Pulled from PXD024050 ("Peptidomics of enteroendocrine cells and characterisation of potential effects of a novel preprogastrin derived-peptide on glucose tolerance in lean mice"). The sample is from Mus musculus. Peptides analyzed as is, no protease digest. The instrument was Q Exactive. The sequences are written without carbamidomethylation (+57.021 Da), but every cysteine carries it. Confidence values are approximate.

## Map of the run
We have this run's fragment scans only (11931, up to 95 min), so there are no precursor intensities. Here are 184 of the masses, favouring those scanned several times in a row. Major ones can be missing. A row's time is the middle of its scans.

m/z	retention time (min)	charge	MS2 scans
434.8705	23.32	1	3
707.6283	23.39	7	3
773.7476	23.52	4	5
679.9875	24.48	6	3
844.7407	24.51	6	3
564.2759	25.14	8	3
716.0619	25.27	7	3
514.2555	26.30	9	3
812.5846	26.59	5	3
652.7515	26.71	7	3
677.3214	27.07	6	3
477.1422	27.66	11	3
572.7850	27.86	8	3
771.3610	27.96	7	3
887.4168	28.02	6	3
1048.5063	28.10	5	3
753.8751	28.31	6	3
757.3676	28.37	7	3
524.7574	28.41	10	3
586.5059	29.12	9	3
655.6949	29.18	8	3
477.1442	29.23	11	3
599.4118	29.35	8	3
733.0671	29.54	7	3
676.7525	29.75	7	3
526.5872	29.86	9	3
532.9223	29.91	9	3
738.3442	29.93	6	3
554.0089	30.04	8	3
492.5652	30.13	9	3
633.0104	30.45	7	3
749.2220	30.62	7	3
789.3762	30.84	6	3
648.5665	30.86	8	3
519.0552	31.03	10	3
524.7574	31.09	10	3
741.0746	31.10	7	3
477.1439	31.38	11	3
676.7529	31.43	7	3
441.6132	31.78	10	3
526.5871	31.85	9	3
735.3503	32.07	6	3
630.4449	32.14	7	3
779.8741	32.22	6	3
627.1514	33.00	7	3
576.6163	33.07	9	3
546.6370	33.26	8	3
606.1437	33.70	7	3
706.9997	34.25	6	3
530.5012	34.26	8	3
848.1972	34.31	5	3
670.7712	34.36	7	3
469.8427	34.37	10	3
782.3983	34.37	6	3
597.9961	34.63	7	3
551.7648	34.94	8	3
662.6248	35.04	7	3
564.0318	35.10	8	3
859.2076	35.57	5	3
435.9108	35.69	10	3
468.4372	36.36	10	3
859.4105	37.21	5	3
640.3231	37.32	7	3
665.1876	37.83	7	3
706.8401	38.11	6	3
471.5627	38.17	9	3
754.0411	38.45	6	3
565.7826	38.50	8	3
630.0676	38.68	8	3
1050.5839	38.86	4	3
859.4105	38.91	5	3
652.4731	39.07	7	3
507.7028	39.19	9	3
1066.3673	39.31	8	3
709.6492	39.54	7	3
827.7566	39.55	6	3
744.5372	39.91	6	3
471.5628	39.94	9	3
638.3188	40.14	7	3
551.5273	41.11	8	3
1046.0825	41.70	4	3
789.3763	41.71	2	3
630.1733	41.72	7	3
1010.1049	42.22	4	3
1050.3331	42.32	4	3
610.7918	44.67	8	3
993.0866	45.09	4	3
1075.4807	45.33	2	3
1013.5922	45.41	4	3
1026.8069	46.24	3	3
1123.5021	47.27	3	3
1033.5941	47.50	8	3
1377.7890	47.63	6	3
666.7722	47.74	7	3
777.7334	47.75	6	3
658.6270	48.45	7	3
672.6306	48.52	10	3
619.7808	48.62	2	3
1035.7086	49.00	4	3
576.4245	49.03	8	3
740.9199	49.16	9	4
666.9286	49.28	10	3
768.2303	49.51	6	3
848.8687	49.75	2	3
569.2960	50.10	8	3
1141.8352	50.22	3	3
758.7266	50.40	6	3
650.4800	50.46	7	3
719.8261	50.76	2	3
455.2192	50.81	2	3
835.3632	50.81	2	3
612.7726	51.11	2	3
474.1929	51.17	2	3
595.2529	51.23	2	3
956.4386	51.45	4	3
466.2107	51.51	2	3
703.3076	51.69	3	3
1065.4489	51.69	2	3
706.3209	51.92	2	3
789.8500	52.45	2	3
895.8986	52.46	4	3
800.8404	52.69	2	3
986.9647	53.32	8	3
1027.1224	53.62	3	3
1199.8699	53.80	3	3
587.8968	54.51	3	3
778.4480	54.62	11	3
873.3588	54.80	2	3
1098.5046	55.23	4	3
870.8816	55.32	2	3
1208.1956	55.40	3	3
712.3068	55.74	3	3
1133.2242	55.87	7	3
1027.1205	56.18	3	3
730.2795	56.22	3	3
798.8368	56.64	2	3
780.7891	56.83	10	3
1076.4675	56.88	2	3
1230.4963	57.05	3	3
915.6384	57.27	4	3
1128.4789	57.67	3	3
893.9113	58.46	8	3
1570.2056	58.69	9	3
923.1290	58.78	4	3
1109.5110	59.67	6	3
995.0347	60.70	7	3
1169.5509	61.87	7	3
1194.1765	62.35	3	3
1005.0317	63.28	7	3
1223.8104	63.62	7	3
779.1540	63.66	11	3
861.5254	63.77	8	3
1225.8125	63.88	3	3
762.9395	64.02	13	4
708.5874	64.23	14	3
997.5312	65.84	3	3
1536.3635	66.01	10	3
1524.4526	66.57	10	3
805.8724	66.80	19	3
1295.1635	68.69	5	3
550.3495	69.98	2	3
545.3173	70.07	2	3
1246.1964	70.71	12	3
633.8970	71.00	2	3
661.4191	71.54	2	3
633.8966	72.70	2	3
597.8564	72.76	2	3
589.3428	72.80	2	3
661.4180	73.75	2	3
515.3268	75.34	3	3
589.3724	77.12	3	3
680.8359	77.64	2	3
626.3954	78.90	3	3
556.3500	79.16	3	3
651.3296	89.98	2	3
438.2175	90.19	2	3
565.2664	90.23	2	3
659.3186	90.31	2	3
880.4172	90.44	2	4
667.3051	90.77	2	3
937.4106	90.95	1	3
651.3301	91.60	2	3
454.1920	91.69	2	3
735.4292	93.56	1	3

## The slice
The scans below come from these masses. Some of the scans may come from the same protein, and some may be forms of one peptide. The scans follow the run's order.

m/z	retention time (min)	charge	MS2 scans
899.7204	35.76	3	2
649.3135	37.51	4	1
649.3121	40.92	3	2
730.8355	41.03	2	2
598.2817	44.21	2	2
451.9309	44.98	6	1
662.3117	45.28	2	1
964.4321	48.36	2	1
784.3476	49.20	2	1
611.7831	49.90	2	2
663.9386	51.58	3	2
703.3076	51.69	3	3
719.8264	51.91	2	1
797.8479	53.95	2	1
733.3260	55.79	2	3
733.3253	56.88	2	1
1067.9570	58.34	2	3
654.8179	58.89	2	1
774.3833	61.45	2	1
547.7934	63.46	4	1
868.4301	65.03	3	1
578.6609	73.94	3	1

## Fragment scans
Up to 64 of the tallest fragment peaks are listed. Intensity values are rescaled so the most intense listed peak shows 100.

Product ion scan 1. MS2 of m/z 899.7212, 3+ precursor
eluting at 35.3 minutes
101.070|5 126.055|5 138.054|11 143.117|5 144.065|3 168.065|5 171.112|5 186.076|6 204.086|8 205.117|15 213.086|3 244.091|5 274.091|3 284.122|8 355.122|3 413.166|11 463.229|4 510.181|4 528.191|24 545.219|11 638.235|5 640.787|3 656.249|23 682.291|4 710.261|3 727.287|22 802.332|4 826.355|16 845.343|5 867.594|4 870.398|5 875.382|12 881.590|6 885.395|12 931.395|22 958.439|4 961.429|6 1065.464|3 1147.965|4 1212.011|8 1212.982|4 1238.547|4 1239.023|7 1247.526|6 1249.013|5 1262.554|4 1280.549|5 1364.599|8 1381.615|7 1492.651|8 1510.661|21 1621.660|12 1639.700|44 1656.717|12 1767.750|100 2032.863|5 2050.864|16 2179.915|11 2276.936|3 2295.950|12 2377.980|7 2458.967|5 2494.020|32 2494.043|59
Ion assignments: no assignments
ID: unknown

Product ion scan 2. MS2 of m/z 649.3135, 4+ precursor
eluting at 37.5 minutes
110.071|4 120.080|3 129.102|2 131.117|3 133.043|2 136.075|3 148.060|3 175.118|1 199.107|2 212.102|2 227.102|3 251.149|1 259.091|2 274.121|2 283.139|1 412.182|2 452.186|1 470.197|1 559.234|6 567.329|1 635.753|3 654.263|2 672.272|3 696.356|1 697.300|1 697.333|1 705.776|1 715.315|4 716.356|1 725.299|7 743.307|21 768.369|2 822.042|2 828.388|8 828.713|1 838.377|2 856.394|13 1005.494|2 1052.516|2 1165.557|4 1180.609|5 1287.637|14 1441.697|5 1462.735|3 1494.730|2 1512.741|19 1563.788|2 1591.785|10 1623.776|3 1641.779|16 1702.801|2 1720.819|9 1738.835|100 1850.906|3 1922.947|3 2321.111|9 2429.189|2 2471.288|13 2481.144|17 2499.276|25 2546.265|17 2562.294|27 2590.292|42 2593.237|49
Ion assignments: 110.07 H immonium, 133.04 C(cam) immonium, 148.06 y1, 199.11 internal PE-CO, 212.10 internal PN, 227.10 internal PE, 259.09 y2-H2O, 274.12 b2, 283.14 internal PNA, 412.18 internal PNAE, 559.23 y5, 654.26 b6-H2O, 672.27 b6, 715.32 a7, 716.36 y19+++, 725.30 b7-H2O, 743.31 b7, 838.38 b8-H2O, 856.39 b8, 1005.49 y18++, 1441.70 y12, 1494.73 y13-H2O, 1512.74 y13, 1623.78 y14-H2O, 1641.78 y14, 1720.82 y15-H2O, 1738.84 y15, 1922.95 y17, 2321.11 y21, 2481.14 y22
ID: LCSSHSALPEALRPVCEKPNAEE
Conf.: 0.99

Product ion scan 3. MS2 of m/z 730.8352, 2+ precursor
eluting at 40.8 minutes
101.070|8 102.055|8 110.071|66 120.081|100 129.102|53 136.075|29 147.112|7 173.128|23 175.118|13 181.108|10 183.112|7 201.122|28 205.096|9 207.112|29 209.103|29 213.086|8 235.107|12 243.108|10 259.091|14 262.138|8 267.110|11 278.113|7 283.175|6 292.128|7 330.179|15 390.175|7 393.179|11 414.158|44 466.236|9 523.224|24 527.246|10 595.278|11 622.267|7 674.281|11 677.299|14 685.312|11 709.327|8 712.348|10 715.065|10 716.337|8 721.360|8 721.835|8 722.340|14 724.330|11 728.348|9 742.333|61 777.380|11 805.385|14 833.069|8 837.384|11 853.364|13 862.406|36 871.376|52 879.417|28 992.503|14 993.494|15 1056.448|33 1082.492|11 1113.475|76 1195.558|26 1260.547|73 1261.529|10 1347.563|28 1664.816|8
Ion assignments: 101.07 Q immonium, 102.06 E immonium, 110.07 H immonium, 120.08 F immonium, 173.13 a2, 183.11 b2-H2O, 201.12 b2, 205.10 internal FG, 207.11 internal SF-CO, 235.11 internal SF, 243.11 internal GGQ, 259.09 y2-H2O, 267.11 internal HE, 292.13 internal SFG, 330.18 b3-H2O, 390.18 internal FGGQ, 414.16 y3, 527.25 y4, 622.27 y12-NH3++, 674.28 y13++, 685.31 y6, 721.84 parent-H2O++, 722.34 parent-H2O++ isotope, 724.33 y7-H2O, 742.33 y7, 853.36 y8-H2O, 871.38 y8, 1056.45 y10, 1113.48 y11, 1260.55 y12, 1347.56 y13
ID: ISFGGQEGSALHEE
Conf.: 0.99

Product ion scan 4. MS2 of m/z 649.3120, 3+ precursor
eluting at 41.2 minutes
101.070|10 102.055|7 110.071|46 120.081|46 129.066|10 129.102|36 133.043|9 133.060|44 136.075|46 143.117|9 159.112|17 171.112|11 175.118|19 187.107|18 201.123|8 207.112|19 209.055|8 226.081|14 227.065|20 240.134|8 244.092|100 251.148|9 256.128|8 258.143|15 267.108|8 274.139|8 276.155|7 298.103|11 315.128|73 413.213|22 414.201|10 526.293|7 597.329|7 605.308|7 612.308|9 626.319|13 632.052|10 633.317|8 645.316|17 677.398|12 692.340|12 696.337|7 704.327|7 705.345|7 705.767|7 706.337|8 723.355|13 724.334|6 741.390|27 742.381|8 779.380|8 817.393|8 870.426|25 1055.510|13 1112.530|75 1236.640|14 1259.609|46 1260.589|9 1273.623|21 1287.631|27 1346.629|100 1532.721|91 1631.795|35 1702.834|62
Ion assignments: 101.07 Q immonium, 102.06 E immonium, 110.07 H immonium, 120.08 F immonium, 129.10 y1-H2O, 143.12 internal AV-CO, 159.11 internal VS-CO, 171.11 internal AV, 187.11 internal VS, 207.11 y3++, 226.08 b2-H2O, 227.07 b2-NH3, 244.09 b2, 251.15 internal LH, 256.13 internal SVS-H2O, 258.14 y2-H2O, 267.11 internal HE, 274.14 internal SVS, 276.16 y2, 298.10 b3-NH3, 315.13 b3, 413.21 y3, 414.20 b4, 526.29 y4, 597.33 y5, 723.36 y14++, 741.39 y7, 870.43 y8, 1055.51 y10, 1112.53 y11, 1259.61 y12, 1346.63 y13, 1532.72 y15, 1631.80 y16, 1702.83 y17
ID: DQAVSVSFGGQEGSALHEK
Conf.: 0.99

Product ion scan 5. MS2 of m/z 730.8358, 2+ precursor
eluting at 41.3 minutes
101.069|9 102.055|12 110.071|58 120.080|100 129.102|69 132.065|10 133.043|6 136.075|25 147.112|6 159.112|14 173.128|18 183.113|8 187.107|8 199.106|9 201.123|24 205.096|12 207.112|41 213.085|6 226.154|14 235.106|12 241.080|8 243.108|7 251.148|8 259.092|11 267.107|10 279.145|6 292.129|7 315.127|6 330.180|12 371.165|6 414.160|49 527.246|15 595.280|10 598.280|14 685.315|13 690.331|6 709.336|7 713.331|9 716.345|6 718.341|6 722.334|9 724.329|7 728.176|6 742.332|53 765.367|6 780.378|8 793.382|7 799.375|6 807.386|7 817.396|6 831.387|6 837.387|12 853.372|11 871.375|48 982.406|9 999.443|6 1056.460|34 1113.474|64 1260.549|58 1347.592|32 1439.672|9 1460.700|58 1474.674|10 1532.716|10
Same precursor as scan 3. Recurring here: scan 3's y4, y6, y7, y8, y10, y11, y12 and y13.
Ion assignments: 101.07 Q immonium, 102.06 E immonium, 110.07 H immonium, 120.08 F immonium, 173.13 a2, 183.11 b2-H2O, 201.12 b2, 205.10 internal FG, 207.11 internal SF-CO, 235.11 internal SF, 243.11 internal GGQ, 251.15 internal LH, 259.09 y2-H2O, 267.11 internal HE, 292.13 internal SFG, 315.13 internal GQE, 330.18 b3-H2O, 414.16 y3, 527.25 y4, 598.28 y5, 685.32 y6, 724.33 y7-H2O, 742.33 y7, 853.37 y8-H2O, 871.38 y8, 982.41 y9-NH3, 999.44 y9, 1056.46 y10, 1113.47 y11, 1260.55 y12, 1347.59 y13
ID: ISFGGQEGSALHEE
Conf.: 0.99

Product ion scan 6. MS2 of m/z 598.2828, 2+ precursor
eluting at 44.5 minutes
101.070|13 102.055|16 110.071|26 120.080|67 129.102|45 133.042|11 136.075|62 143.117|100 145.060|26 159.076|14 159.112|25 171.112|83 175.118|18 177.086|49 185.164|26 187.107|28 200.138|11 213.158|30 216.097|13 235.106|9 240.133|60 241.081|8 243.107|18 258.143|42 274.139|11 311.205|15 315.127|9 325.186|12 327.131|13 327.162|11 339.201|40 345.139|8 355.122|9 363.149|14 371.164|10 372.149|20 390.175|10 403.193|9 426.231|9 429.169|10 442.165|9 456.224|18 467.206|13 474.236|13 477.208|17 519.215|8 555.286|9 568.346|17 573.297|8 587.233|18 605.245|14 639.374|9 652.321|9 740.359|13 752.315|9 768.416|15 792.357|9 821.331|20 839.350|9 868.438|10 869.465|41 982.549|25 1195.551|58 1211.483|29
Ion assignments: 101.07 Q immonium, 102.06 E immonium, 120.08 F immonium, 143.12 a2, 145.06 internal GS, 159.08 y2-H2O, 159.11 internal VS-CO, 171.11 b2, 177.09 y2, 187.11 internal VS, 216.10 y3-H2O, 235.11 internal SF, 240.13 b3-H2O, 243.11 internal GGQ, 258.14 b3, 274.14 internal SVS, 315.13 internal GQE, 339.20 b4-H2O, 345.14 y4-H2O, 363.15 y4, 372.15 internal GGQE, 390.18 internal FGGQ, 426.23 b5-H2O, 573.30 b6-H2O, 587.23 y7-H2O, 605.25 y7, 752.32 y8, 821.33 y9-H2O, 839.35 y9, 1195.55 parent
ID: AVSVSFGGQEGSA
Conf.: 0.99

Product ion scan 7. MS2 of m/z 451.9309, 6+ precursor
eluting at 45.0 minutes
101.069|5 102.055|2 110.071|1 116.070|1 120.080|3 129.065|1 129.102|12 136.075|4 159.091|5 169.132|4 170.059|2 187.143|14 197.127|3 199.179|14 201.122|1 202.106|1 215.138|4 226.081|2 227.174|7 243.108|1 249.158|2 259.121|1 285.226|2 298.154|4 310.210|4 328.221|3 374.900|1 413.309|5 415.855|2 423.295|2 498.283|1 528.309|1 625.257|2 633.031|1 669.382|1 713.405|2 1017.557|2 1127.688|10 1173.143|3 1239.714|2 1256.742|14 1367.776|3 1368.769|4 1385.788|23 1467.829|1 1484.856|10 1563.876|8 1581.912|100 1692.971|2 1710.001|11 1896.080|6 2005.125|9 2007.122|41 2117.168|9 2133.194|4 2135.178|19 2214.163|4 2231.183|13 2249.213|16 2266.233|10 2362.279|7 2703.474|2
Ion assignments: 101.07 Q immonium, 102.06 E immonium, 159.09 W immonium, 169.13 internal PV-CO, 187.14 internal IT-CO, 197.13 internal PV, 199.18 a2, 215.14 internal IT, 227.17 b2, 243.11 internal NQ, 310.21 b3-H2O, 328.22 b3, 423.30 b4-H2O, 1239.71 y10-NH3, 1256.74 y10, 1367.78 y11-H2O, 1368.77 y11-NH3, 1385.79 y11, 1467.83 y12-NH3, 1484.86 y12, 1581.91 y13, 1692.97 y14-NH3, 1710.00 y14, 1896.08 y15, 2007.12 y16-NH3, 2135.18 y17-NH3, 2249.21 y18-NH3, 2266.23 y18, 2362.28 y19-NH3
ID: LITINQQWKPVEELQKVRRATR
Conf.: 0.90

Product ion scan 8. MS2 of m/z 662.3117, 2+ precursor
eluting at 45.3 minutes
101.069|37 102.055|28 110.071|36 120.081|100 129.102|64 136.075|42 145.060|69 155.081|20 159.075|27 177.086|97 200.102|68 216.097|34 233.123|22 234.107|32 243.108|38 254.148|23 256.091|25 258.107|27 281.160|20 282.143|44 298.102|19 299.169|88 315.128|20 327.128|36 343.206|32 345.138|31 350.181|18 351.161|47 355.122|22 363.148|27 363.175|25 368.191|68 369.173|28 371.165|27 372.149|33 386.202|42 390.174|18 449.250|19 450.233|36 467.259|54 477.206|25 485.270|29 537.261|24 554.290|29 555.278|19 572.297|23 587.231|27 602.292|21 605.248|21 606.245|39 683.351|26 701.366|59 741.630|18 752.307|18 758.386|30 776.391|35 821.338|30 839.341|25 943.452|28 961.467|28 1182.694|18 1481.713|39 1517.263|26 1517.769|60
Compared with scan 6, the neutral mass is about 128.06 Da heavier. Recurring here: scan 6's y2, y4, y7 and y9. Moved by the same mass: that scan's b2 to 299.17 (b3 here), b3 to 386.20 (b4 here).
Ion assignments: 101.07 a1, 102.06 E immonium, 120.08 F immonium, 145.06 internal GS, 159.08 y2-H2O, 177.09 y2, 200.10 b2, 216.10 y3-H2O, 234.11 y3, 243.11 internal GGQ, 258.11 internal QE, 281.16 b3-H2O, 282.14 b3-NH3, 299.17 b3, 315.13 internal GQE, 345.14 y4-H2O, 363.15 y4, 368.19 b4-H2O, 369.17 b4-NH3, 372.15 internal GGQE, 386.20 b4, 390.17 internal FGGQ, 467.26 b5-H2O, 485.27 b5, 554.29 b6-H2O, 555.28 b6-NH3, 572.30 b6, 605.25 y7, 758.39 b8-H2O, 776.39 b8, 821.34 y9-H2O, 839.34 y9, 943.45 b10-H2O, 961.47 b10
ID: QAVSVSFGGQEGSA
Conf.: 0.99

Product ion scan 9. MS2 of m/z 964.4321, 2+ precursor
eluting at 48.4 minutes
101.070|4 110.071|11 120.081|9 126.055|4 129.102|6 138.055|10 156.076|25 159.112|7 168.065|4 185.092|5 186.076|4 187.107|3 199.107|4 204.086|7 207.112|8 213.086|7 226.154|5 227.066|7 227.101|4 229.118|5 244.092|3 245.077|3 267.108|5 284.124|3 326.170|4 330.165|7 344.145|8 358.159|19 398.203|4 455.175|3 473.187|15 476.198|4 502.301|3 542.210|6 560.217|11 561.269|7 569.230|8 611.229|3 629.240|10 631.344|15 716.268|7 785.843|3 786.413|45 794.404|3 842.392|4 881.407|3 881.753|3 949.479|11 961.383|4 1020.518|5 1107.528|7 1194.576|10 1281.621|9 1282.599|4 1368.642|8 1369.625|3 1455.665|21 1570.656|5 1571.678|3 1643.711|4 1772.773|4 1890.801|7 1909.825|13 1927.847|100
Ion assignments: 110.07 H immonium, 156.08 y1, 226.15 internal PK, 227.07 b2-H2O, 229.12 internal DL, 245.08 b2, 267.11 y2-H2O, 330.17 a3, 344.15 internal DLD, 358.16 b3, 398.20 y3, 455.18 b4-H2O, 473.19 b4, 502.30 internal PKYL, 542.21 b5-H2O, 560.22 b5, 561.27 y4, 629.24 b6-H2O, 631.34 internal PKYLE, 716.27 b7-H2O, 785.84 y14++, 786.41 y6, 842.39 y15++, 949.48 y7, 961.38 b10-H2O, 1020.52 y8, 1107.53 y9, 1194.58 y10, 1281.62 y11, 1368.64 y12, 1455.67 y13, 1643.71 b15, 1772.77 b16, 1927.85 parent
ID: (+42.01)-SDLDSSSSSAYPKYLEH
Conf.: 0.99

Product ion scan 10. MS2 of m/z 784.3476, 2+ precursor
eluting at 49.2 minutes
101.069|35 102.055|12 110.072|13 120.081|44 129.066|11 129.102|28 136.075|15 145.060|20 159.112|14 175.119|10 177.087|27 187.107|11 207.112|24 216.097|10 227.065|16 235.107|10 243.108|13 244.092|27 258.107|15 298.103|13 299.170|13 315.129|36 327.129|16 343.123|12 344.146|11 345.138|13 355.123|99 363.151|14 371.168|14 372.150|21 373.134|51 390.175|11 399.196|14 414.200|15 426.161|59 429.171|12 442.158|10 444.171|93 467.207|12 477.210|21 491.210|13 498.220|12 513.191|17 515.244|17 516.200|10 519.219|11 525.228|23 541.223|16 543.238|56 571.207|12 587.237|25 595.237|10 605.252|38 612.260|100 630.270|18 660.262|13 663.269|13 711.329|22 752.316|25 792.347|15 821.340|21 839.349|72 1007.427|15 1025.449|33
Relative to scan 8, the neutral mass is about 244.07 Da heavier. The peaks in common include scan 8's y2, y4, y7 and y9. Moved by the same mass: that scan's b2 to 444.17 (b4 here), b3 to 543.24 (b5 here), b4 to 630.27 (b6 here).
Ion assignments: 101.07 Q immonium, 102.06 a1, 120.08 F immonium, 145.06 internal GS, 159.11 internal VS-CO, 177.09 y2, 187.11 internal VS, 207.11 internal SF-CO, 216.10 y3-H2O, 227.07 b2-H2O, 235.11 internal SF, 243.11 internal GGQ, 244.09 internal DQ, 258.11 internal QE, 299.17 internal QAV, 315.13 internal DQA, 345.14 a3, 355.12 b3-H2O, 363.15 y4, 372.15 internal GGQE, 373.13 b3, 390.18 internal FGGQ, 414.20 internal DQAV, 426.16 b4-H2O, 444.17 b4, 491.21 y5, 515.24 a5, 525.23 b5-H2O, 543.24 b5, 587.24 y7-H2O, 605.25 y7, 612.26 b6-H2O, 630.27 b6, 711.33 b7-H2O, 752.32 y8, 821.34 y9-H2O, 839.35 y9, 1025.45 y11
ID: EDQAVSVSFGGQEGSA
Conf.: 0.99

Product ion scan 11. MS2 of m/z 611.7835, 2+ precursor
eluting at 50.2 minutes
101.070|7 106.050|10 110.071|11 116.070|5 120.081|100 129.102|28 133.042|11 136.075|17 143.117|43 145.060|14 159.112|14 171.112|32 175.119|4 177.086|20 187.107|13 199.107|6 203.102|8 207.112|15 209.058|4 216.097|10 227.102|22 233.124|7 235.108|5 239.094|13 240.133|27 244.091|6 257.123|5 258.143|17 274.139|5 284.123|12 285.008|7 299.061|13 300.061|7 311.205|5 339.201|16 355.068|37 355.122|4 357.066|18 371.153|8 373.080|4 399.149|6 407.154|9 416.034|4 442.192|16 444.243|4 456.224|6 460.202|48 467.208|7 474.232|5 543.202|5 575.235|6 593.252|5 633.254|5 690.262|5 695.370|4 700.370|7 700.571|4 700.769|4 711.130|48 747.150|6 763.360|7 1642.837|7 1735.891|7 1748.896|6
Ion assignments: 106.05 y1, 120.08 F immonium, 143.12 a2, 159.11 internal VS-CO, 171.11 b2, 177.09 y2, 187.11 internal VS, 199.11 internal PE-CO, 207.11 internal SF-CO, 216.10 y3-H2O, 227.10 internal PE, 235.11 internal SF, 240.13 b3-H2O, 258.14 b3, 274.14 internal SVS, 284.12 internal PEG, 339.20 b4-H2O, 399.15 internal GDPE, 407.15 internal SFGD, 442.19 y5-H2O, 444.24 b5, 460.20 y5, 763.36 b8
ID: AVSVSFGDPEGAS
Conf.: 0.75
Also possible: AVSVSFGDPEGSA [0.25]
More than one peptide fits the precursor and some of the fragments.

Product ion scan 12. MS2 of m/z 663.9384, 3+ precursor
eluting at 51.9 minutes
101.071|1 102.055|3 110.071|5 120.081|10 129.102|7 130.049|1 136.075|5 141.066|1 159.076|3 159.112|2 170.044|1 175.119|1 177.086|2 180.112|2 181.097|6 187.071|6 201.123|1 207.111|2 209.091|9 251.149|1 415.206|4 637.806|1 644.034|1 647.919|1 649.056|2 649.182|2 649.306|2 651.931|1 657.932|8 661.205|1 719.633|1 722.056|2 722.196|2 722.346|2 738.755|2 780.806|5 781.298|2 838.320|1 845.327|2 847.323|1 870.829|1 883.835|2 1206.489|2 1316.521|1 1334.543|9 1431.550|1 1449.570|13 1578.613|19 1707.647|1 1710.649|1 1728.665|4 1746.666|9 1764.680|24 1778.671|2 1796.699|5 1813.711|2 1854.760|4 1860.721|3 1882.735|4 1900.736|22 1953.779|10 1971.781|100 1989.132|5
Ion assignments: 101.07 Q immonium, 102.06 a1, 120.08 F immonium, 159.08 y2-H2O, 177.09 y2, 657.93 parent-H2O+++, 1796.70 b16-NH3, 1813.71 b16, 1860.72 y17, 1882.74 b17-H2O, 1900.74 b17
ID: EEGNQEFTSKMENSSDSA
Conf.: 0.60

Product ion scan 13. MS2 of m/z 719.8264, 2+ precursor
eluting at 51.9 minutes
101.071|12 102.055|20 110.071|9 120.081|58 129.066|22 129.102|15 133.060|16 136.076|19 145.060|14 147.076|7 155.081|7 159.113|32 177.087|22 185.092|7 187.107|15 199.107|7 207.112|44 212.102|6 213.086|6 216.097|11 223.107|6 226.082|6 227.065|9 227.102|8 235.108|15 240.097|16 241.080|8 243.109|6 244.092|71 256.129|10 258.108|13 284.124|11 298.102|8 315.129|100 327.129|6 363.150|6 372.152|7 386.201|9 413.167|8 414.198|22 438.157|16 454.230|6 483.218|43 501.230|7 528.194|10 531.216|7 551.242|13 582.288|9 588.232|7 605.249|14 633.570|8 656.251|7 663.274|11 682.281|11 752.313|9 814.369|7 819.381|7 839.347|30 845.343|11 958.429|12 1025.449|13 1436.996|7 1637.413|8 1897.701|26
Relative to scan 8, the neutral mass is about 115.03 Da heavier. Shared peaks include scan 8's y2, y4, y7 and y9. Moved by the same mass: scan 8's b2 to 315.13 (b3 here), b3 to 414.20 (b4 here), b4 to 501.23 (b5 here).
Ion assignments: 101.07 Q immonium, 102.06 E immonium, 120.08 F immonium, 145.06 internal GS, 159.11 internal VS-CO, 177.09 y2, 187.11 internal VS, 207.11 internal SF-CO, 216.10 a2, 226.08 b2-H2O, 227.07 b2-NH3, 235.11 internal SF, 240.10 internal QE-H2O, 243.11 internal GGQ, 244.09 b2, 258.11 internal QE, 298.10 b3-NH3, 315.13 b3, 363.15 y4, 372.15 internal GGQE, 386.20 a4, 414.20 b4, 483.22 b5-H2O, 501.23 b5, 582.29 b6-H2O, 605.25 y7, 752.31 y8, 839.35 y9, 1025.45 y11
ID: DQAVSVSFGGQEGSA
Conf.: 0.99

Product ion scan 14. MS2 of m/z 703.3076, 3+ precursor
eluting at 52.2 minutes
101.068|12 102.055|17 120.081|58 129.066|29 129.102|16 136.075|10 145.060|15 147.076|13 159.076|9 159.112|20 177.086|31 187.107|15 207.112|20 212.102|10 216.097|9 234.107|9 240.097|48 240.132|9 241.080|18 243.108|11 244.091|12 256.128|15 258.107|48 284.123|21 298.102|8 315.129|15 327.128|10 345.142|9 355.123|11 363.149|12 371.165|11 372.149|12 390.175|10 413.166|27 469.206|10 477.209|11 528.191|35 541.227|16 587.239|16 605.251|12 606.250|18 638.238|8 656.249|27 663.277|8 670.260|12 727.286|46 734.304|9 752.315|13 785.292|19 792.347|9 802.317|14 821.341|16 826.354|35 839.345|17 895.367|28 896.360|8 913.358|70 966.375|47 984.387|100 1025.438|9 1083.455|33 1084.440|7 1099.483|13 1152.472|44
Compared with scan 10, this peptide measures about 540.22 Da heavier. Recurring here: scan 10's y2, y4, y7, y8 and y9. Shifted by that mass: that scan's b3 to 913.36 (b8 here), b4 to 984.39 (b9 here), b5 to 1083.46 (b10 here).
Ion assignments: 102.06 a1, 120.08 F immonium, 145.06 internal GS, 159.08 y2-H2O, 159.11 internal VS-CO, 177.09 y2, 187.11 internal VS, 216.10 y3-H2O, 234.11 y3, 240.10 b2-H2O, 241.08 b2-NH3, 243.11 internal GGQ, 244.09 internal DQ, 258.11 b2, 284.12 internal PGE, 315.13 internal DQA, 345.14 y4-H2O, 363.15 y4, 372.15 internal GGQE, 390.18 internal FGGQ, 413.17 internal PGEE, 528.19 internal PGEED, 541.23 b5, 587.24 y7-H2O, 605.25 y7, 656.25 internal PGEEDQ, 670.26 b6, 734.30 y8-H2O, 752.32 y8, 785.29 b7, 821.34 y9-H2O, 839.35 y9, 913.36 b8, 966.38 b9-H2O, 984.39 b9, 1083.46 b10, 1152.47 b11-H2O
ID: EQPGEEDQAVSVSFGGQEGSA
Conf.: 0.99

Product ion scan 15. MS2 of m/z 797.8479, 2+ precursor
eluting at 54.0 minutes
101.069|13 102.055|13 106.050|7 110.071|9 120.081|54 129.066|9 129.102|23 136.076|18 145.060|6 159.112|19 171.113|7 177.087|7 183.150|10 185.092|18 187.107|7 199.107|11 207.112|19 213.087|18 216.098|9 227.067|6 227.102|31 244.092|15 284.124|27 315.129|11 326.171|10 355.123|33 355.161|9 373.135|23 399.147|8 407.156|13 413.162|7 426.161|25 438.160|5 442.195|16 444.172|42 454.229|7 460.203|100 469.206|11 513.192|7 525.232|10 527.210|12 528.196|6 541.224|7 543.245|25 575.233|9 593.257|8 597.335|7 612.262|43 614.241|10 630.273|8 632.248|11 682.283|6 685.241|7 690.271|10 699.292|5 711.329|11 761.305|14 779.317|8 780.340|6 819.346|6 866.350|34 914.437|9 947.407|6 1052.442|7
Ion assignments: 102.06 a1, 106.05 y1, 120.08 F immonium, 129.07 internal GA, 159.11 internal VS-CO, 171.11 internal AV, 177.09 y2, 185.09 internal DP-CO, 187.11 internal VS, 199.11 internal PE-CO, 213.09 internal DP, 216.10 y3-H2O, 227.07 b2-H2O, 227.10 internal PE, 244.09 internal DQ, 284.12 internal PEG, 315.13 internal DQA, 355.12 b3-H2O, 355.16 internal PEGA, 373.14 b3, 407.16 internal SFGD, 426.16 b4-H2O, 442.20 y5-H2O, 444.17 b4, 460.20 y5, 525.23 b5-H2O, 543.25 b5, 575.23 y6, 612.26 b6-H2O, 614.24 y7-H2O, 630.27 b6, 632.25 y7, 711.33 b7-H2O, 761.31 y8-H2O, 779.32 y8, 866.35 y9, 947.41 y10-H2O, 1052.44 y11
ID: EDQAVSVSFGDPEGAS
Conf.: 0.85
Also possible: EDQAVSVSFGDPEGSA [0.15]
More than one peptide fits the precursor and some of the fragments.

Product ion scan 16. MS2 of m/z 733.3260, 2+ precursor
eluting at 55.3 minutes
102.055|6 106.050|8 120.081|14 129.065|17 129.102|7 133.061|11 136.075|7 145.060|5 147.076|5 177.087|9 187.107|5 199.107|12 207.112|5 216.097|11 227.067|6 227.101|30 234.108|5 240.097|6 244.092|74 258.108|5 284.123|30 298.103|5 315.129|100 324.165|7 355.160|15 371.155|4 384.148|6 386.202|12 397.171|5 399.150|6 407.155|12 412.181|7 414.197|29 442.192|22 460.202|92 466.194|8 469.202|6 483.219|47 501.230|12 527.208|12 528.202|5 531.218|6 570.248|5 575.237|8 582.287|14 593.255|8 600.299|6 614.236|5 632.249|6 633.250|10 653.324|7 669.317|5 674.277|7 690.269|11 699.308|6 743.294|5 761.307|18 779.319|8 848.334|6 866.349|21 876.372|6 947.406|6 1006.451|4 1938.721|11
Against scan 15, the neutral mass is about 129.04 Da lighter. Recurring here: that scan's y1, y2, y5, y7, y8 and y9. Shifted by that mass: scan 15's b3 to 244.09 (b2 here), b4 to 315.13 (b3 here), b5 to 414.20 (b4 here), b6 to 501.23 (b5 here).
Ion assignments: 102.06 E immonium, 106.05 y1, 120.08 F immonium, 129.07 internal GA, 177.09 y2, 187.11 internal VS, 199.11 internal PE-CO, 216.10 a2, 227.07 b2-NH3, 227.10 internal PE, 234.11 y3, 240.10 internal EGA-H2O, 244.09 b2, 258.11 internal EGA, 284.12 internal PEG, 298.10 b3-NH3, 315.13 b3, 355.16 internal PEGA, 386.20 a4, 397.17 b4-NH3, 399.15 internal GDPE, 407.16 internal SFGD, 414.20 b4, 442.19 y5-H2O, 460.20 y5, 483.22 b5-H2O, 501.23 b5, 582.29 b6-H2O, 600.30 b6, 614.24 y7-H2O, 632.25 y7, 669.32 b7-H2O, 761.31 y8-H2O, 779.32 y8, 848.33 y9-H2O, 866.35 y9, 947.41 y10-H2O, 1006.45 b10
ID: DQAVSVSFGDPEGAS
Conf.: 0.85
Also possible: DQAVSVSFGDPEGSA [0.10]
More than one peptide fits the precursor and some of the fragments.

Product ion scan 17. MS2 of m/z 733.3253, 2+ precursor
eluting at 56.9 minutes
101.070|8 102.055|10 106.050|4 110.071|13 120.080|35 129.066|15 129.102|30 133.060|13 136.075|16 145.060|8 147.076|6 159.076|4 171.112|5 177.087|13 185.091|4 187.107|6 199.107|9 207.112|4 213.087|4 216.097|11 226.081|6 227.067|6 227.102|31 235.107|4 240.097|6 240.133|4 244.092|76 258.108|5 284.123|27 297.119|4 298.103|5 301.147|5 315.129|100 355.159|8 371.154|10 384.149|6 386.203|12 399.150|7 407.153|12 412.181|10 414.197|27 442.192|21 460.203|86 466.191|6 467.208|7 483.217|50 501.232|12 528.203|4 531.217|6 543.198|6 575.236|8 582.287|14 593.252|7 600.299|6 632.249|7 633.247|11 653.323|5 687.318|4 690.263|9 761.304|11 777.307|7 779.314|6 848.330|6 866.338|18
Same precursor as scan 16, but 2 min later. The peaks in common include that scan's b5, b6, y1, y2, y5, y7, y8 and y9.
Ion assignments: 101.07 Q immonium, 102.06 E immonium, 106.05 y1, 120.08 F immonium, 129.07 internal GA, 159.08 y2-H2O, 171.11 internal AV, 177.09 y2, 185.09 internal DP-CO, 187.11 internal VS, 199.11 internal PE-CO, 207.11 internal SF-CO, 213.09 internal DP, 216.10 a2, 226.08 b2-H2O, 227.07 b2-NH3, 227.10 internal PE, 235.11 internal SF, 240.10 internal EGA-H2O, 244.09 b2, 258.11 internal EGA, 284.12 internal PEG, 297.12 b3-H2O, 298.10 b3-NH3, 315.13 b3, 355.16 internal PEGA, 386.20 a4, 399.15 internal GDPE, 407.15 internal SFGD, 414.20 b4, 442.19 y5-H2O, 460.20 y5, 483.22 b5-H2O, 501.23 b5, 575.24 y6, 582.29 b6-H2O, 600.30 b6, 632.25 y7, 761.30 y8-H2O, 779.31 y8, 848.33 y9-H2O, 866.34 y9
ID: DQAVSVSFGDPEGAS
Conf.: 0.75
Also possible: DQAVSVSFGDPEGSA [0.25]
More than one peptide fits the precursor and some of the fragments.

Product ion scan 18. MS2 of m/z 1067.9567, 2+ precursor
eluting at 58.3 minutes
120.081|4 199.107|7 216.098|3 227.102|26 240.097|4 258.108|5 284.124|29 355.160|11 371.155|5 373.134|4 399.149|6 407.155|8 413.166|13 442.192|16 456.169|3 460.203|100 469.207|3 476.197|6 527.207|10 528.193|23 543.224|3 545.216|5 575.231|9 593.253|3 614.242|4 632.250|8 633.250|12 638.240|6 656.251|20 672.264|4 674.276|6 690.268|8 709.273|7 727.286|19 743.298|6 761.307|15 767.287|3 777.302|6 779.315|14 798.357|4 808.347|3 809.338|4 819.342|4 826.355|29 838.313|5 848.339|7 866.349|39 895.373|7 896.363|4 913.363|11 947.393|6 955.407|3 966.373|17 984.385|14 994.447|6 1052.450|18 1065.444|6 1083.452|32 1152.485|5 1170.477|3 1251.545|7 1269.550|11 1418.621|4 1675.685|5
Relative to scan 15, this peptide measures about 540.22 Da heavier. The peaks in common include that scan's y5, y6, y7, y8, y9 and y11. Moved by the same mass: scan 15's b4 to 984.39 (b9 here), b5 to 1083.45 (b10 here), b6 to 1170.48 (b11 here).
Ion assignments: 120.08 F immonium, 199.11 internal PE-CO, 216.10 y3-H2O, 227.10 internal PE, 240.10 b2-H2O, 258.11 b2, 284.12 internal PGE, 355.16 b3, 373.13 internal EDQ, 399.15 internal GDPE, 407.16 internal SFGD, 413.17 internal PGEE, 442.19 y5-H2O, 460.20 y5, 528.19 internal PGEED, 575.23 y6, 614.24 y7-H2O, 632.25 y7, 656.25 internal PGEEDQ, 761.31 y8-H2O, 767.29 b7-H2O, 779.32 y8, 848.34 y9-H2O, 866.35 y9, 966.37 b9-H2O, 984.39 b9, 1052.45 y11, 1065.44 b10-H2O, 1083.45 b10, 1152.49 b11-H2O, 1170.48 b11, 1251.55 b12-H2O, 1269.55 b12, 1675.69 b16
ID: EQPGEEDQAVSVSFGDPEGAS
Conf.: 0.65
Also possible: EQPGEEDQAVSVSFGDPEGSA [0.25]; EQPGEDEQAVSVSFGDPEGAS [0.05]

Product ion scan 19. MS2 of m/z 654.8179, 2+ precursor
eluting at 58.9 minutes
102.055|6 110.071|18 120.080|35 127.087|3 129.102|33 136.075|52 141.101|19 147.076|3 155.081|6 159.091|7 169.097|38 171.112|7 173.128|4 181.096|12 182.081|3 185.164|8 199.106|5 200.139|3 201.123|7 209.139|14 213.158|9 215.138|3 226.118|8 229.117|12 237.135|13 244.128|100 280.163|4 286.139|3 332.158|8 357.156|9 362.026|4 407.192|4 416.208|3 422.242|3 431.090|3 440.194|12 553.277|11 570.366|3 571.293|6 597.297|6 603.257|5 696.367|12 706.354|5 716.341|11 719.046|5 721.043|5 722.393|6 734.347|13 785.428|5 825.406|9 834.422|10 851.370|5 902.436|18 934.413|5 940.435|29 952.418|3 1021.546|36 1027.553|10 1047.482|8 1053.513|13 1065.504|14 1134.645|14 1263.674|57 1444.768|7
Ion assignments: 136.08 Y immonium, 147.08 y2, 226.12 y3-H2O, 244.13 y3, 332.16 internal PAY, 357.16 internal PGAM, 407.19 y4, 603.26 b6-H2O, 706.35 a7, 716.34 b7-H2O, 734.35 b7, 902.44 b9, 1047.48 b10-H2O, 1065.50 b10
ID: YPGAMTIPAYPAG
Conf.: 0.90

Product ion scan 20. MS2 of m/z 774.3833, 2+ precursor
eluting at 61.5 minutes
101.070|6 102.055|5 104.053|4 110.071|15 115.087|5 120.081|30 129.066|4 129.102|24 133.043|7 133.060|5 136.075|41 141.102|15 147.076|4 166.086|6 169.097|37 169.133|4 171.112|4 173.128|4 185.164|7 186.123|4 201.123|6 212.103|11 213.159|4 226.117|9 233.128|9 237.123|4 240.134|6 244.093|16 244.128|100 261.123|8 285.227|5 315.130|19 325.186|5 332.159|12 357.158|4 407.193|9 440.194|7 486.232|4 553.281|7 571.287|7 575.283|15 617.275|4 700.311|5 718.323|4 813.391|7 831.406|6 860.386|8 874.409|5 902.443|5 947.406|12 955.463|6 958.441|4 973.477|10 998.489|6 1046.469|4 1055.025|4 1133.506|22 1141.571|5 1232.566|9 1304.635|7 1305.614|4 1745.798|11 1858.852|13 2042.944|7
Relative to scan 19, this peptide measures about 239.13 Da heavier. Shared peaks include that scan's y2, y3 and y4. Moved by the same mass: that scan's b7 to 973.48 (b10 here), b9 to 1141.57 (b12 here), b10 to 1304.64 (b13 here).
Ion assignments: 104.05 M immonium, 115.09 a2, 129.07 y2-H2O, 136.08 Y immonium, 147.08 y2, 226.12 y3-H2O, 240.13 b3, 244.13 y3, 332.16 internal APY, 357.16 internal PGAM, 407.19 y4, 486.23 internal PYPGA, 571.29 internal PGAMTI, 575.28 y6, 617.28 internal PYPGAM, 860.39 b9, 902.44 y9-H2O, 955.46 b10-H2O, 973.48 b10, 1141.57 b12, 1304.64 b13
ID: AAPYPGAMTIPAYPAG
Conf.: 0.90

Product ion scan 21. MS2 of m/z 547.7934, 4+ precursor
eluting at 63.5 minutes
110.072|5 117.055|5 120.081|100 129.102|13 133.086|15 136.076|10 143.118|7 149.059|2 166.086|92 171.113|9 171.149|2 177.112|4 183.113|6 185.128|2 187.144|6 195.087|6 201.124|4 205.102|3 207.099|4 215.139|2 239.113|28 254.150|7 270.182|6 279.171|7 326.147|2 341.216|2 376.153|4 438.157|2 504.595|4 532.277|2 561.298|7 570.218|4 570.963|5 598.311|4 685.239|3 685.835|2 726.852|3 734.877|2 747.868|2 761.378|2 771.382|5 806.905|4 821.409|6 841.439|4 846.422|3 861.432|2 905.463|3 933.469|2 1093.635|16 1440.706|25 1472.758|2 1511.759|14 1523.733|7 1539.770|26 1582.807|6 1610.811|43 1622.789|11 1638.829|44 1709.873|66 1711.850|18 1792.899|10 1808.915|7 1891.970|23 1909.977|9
Ion assignments: 110.07 H immonium, 120.08 F immonium, 143.12 internal AV-CO, 166.09 y1, 171.11 internal AV, 183.11 internal LS-H2O, 185.13 internal IA, 187.14 internal TI-CO, 201.12 internal LS, 215.14 internal TI, 239.11 b2, 270.18 internal AVV, 279.17 y2, 326.15 b3, 341.22 internal AVVA, 570.22 b5, 685.24 b6, 761.38 b14-H2O++, 846.42 b16-H2O++, 1440.71 b13, 1539.77 b14, 1638.83 b15, 1709.87 b16, 1808.92 b17, 1891.97 b18-H2O, 1909.98 b18
ID: THSEDDKDLSKIAVVAVTIF
Conf.: 0.99

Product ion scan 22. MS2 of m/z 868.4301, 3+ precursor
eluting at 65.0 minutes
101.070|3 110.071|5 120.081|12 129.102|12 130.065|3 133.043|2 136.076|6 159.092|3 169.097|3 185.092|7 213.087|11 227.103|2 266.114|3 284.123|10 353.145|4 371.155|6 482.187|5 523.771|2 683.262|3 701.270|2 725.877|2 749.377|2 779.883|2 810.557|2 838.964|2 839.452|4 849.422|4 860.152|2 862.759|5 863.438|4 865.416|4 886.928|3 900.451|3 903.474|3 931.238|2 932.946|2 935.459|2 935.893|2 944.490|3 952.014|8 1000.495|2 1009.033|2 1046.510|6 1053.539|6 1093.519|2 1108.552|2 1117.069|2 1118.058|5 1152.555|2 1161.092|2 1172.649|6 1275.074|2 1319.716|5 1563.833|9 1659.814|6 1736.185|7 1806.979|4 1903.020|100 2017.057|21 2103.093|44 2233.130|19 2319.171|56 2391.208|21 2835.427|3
Ion assignments: 101.07 Q immonium, 120.08 F immonium, 136.08 Y immonium, 169.10 internal PA, 185.09 a2, 213.09 b2, 227.10 internal PE, 266.11 b3-H2O, 284.12 b3, 353.15 b4-H2O, 371.16 b4, 482.19 b5-H2O, 683.26 b7-H2O, 701.27 b7, 725.88 y12++, 838.96 y14++, 862.76 parent-NH3+++, 903.47 y15++, 952.01 y16++, 1009.03 y17++, 1108.55 y19-NH3++, 1117.07 y19++, 1172.65 y10, 1319.72 y11, 1563.83 y13, 1903.02 y16, 2017.06 y17, 2233.13 y19, 2391.21 y21
ID: DPASESNPELLMFPSVYPGLRRQ
Conf.: 0.90

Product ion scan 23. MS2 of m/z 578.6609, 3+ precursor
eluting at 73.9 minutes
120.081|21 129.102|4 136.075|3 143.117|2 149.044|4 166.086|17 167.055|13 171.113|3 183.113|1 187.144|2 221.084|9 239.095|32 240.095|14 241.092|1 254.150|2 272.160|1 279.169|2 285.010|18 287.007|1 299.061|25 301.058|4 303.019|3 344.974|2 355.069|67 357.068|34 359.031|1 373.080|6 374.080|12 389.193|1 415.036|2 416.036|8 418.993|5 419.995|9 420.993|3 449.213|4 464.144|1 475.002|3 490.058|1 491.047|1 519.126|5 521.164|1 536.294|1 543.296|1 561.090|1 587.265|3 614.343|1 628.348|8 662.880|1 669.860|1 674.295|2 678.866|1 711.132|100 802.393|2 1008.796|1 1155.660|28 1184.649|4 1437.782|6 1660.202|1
Relative to scan 21, the neutral mass is about 454.18 Da lighter. The peaks in common include scan 21's y1 and y2. Moved by the same mass: that scan's b15 to 1184.65 (b11 here).
Ion assignments: 120.08 F immonium, 166.09 y1, 279.17 y2, 543.30 b10++, 587.27 b5, 628.35 b12++, 674.30 b6, 802.39 b7, 1184.65 b11, 1437.78 b14-H2O
ID: DDKDLSKIAVVAVTIF
Conf.: 0.90

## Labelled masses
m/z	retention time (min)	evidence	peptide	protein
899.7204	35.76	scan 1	unknown	-
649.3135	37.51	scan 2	LCSSHSALPEALRPVCEKPNAEE	Guca2a
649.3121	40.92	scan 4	DQAVSVSFGGQEGSALHEK	Defa22 (or a close relative)
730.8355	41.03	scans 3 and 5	ISFGGQEGSALHEE	Defa5
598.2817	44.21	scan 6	AVSVSFGGQEGSA	Defa22 (or a close relative)
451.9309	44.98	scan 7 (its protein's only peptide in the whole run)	LITINQQWKPVEELQKVRRATR	Nmes1 (rests on one peptide)
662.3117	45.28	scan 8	QAVSVSFGGQEGSA	Defa22 (or a close relative)
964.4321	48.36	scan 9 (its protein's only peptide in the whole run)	(+42.01)-SDLDSSSSSAYPKYLEH	Pfkp (rests on one peptide)
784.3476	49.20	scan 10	EDQAVSVSFGGQEGSA	Defa22
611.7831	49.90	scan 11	AVSVSFGDPEGAS (uncertain)	Defa24, if the peptide is right
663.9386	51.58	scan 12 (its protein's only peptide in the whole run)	EEGNQEFTSKMENSSDSA (uncertain)	Sfr1, if the peptide is right (rests on one peptide)
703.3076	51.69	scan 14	EQPGEEDQAVSVSFGGQEGSA	Defa22
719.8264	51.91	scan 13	DQAVSVSFGGQEGSA	Defa22 (or a close relative)
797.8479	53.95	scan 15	EDQAVSVSFGDPEGAS	Defa24
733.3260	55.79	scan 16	DQAVSVSFGDPEGAS	Defa24
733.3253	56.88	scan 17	DQAVSVSFGDPEGAS (uncertain)	Defa24, if the peptide is right
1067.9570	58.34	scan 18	EQPGEEDQAVSVSFGDPEGAS (uncertain)	Defa24, if the peptide is right
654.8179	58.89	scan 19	YPGAMTIPAYPAG	Lgals4
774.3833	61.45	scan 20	AAPYPGAMTIPAYPAG	Lgals4
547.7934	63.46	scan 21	THSEDDKDLSKIAVVAVTIF	Areg
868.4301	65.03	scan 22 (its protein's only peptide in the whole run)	DPASESNPELLMFPSVYPGLRRQ	Cdh1 (rests on one peptide)
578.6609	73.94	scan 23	DDKDLSKIAVVAVTIF	Areg

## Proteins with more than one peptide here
- Scans 4, 6, 8, 10, 13 and 14: 6 peptides of Alpha-defensin 22 (Defa22, Q8C1N8). These scans cover residues 33-57 of its 93 residues. 4 of the peptides could also come from a close relative.
- Scans 15 and 16: 2 peptides of Alpha-defensin 24 (Defa24, Q5G865). These scans cover residues 38-53 of its 93 residues. Scans 11, 17 and 18 may belong here too.
- Scans 19 and 20: 2 peptides of Galectin-4 (Lgals4, Q8K419). These scans cover residues 156-171 of its 326 residues.
- Scans 21 and 23: 2 peptides of Amphiregulin (Areg, P31955). These scans cover residues 181-200 of its 248 residues.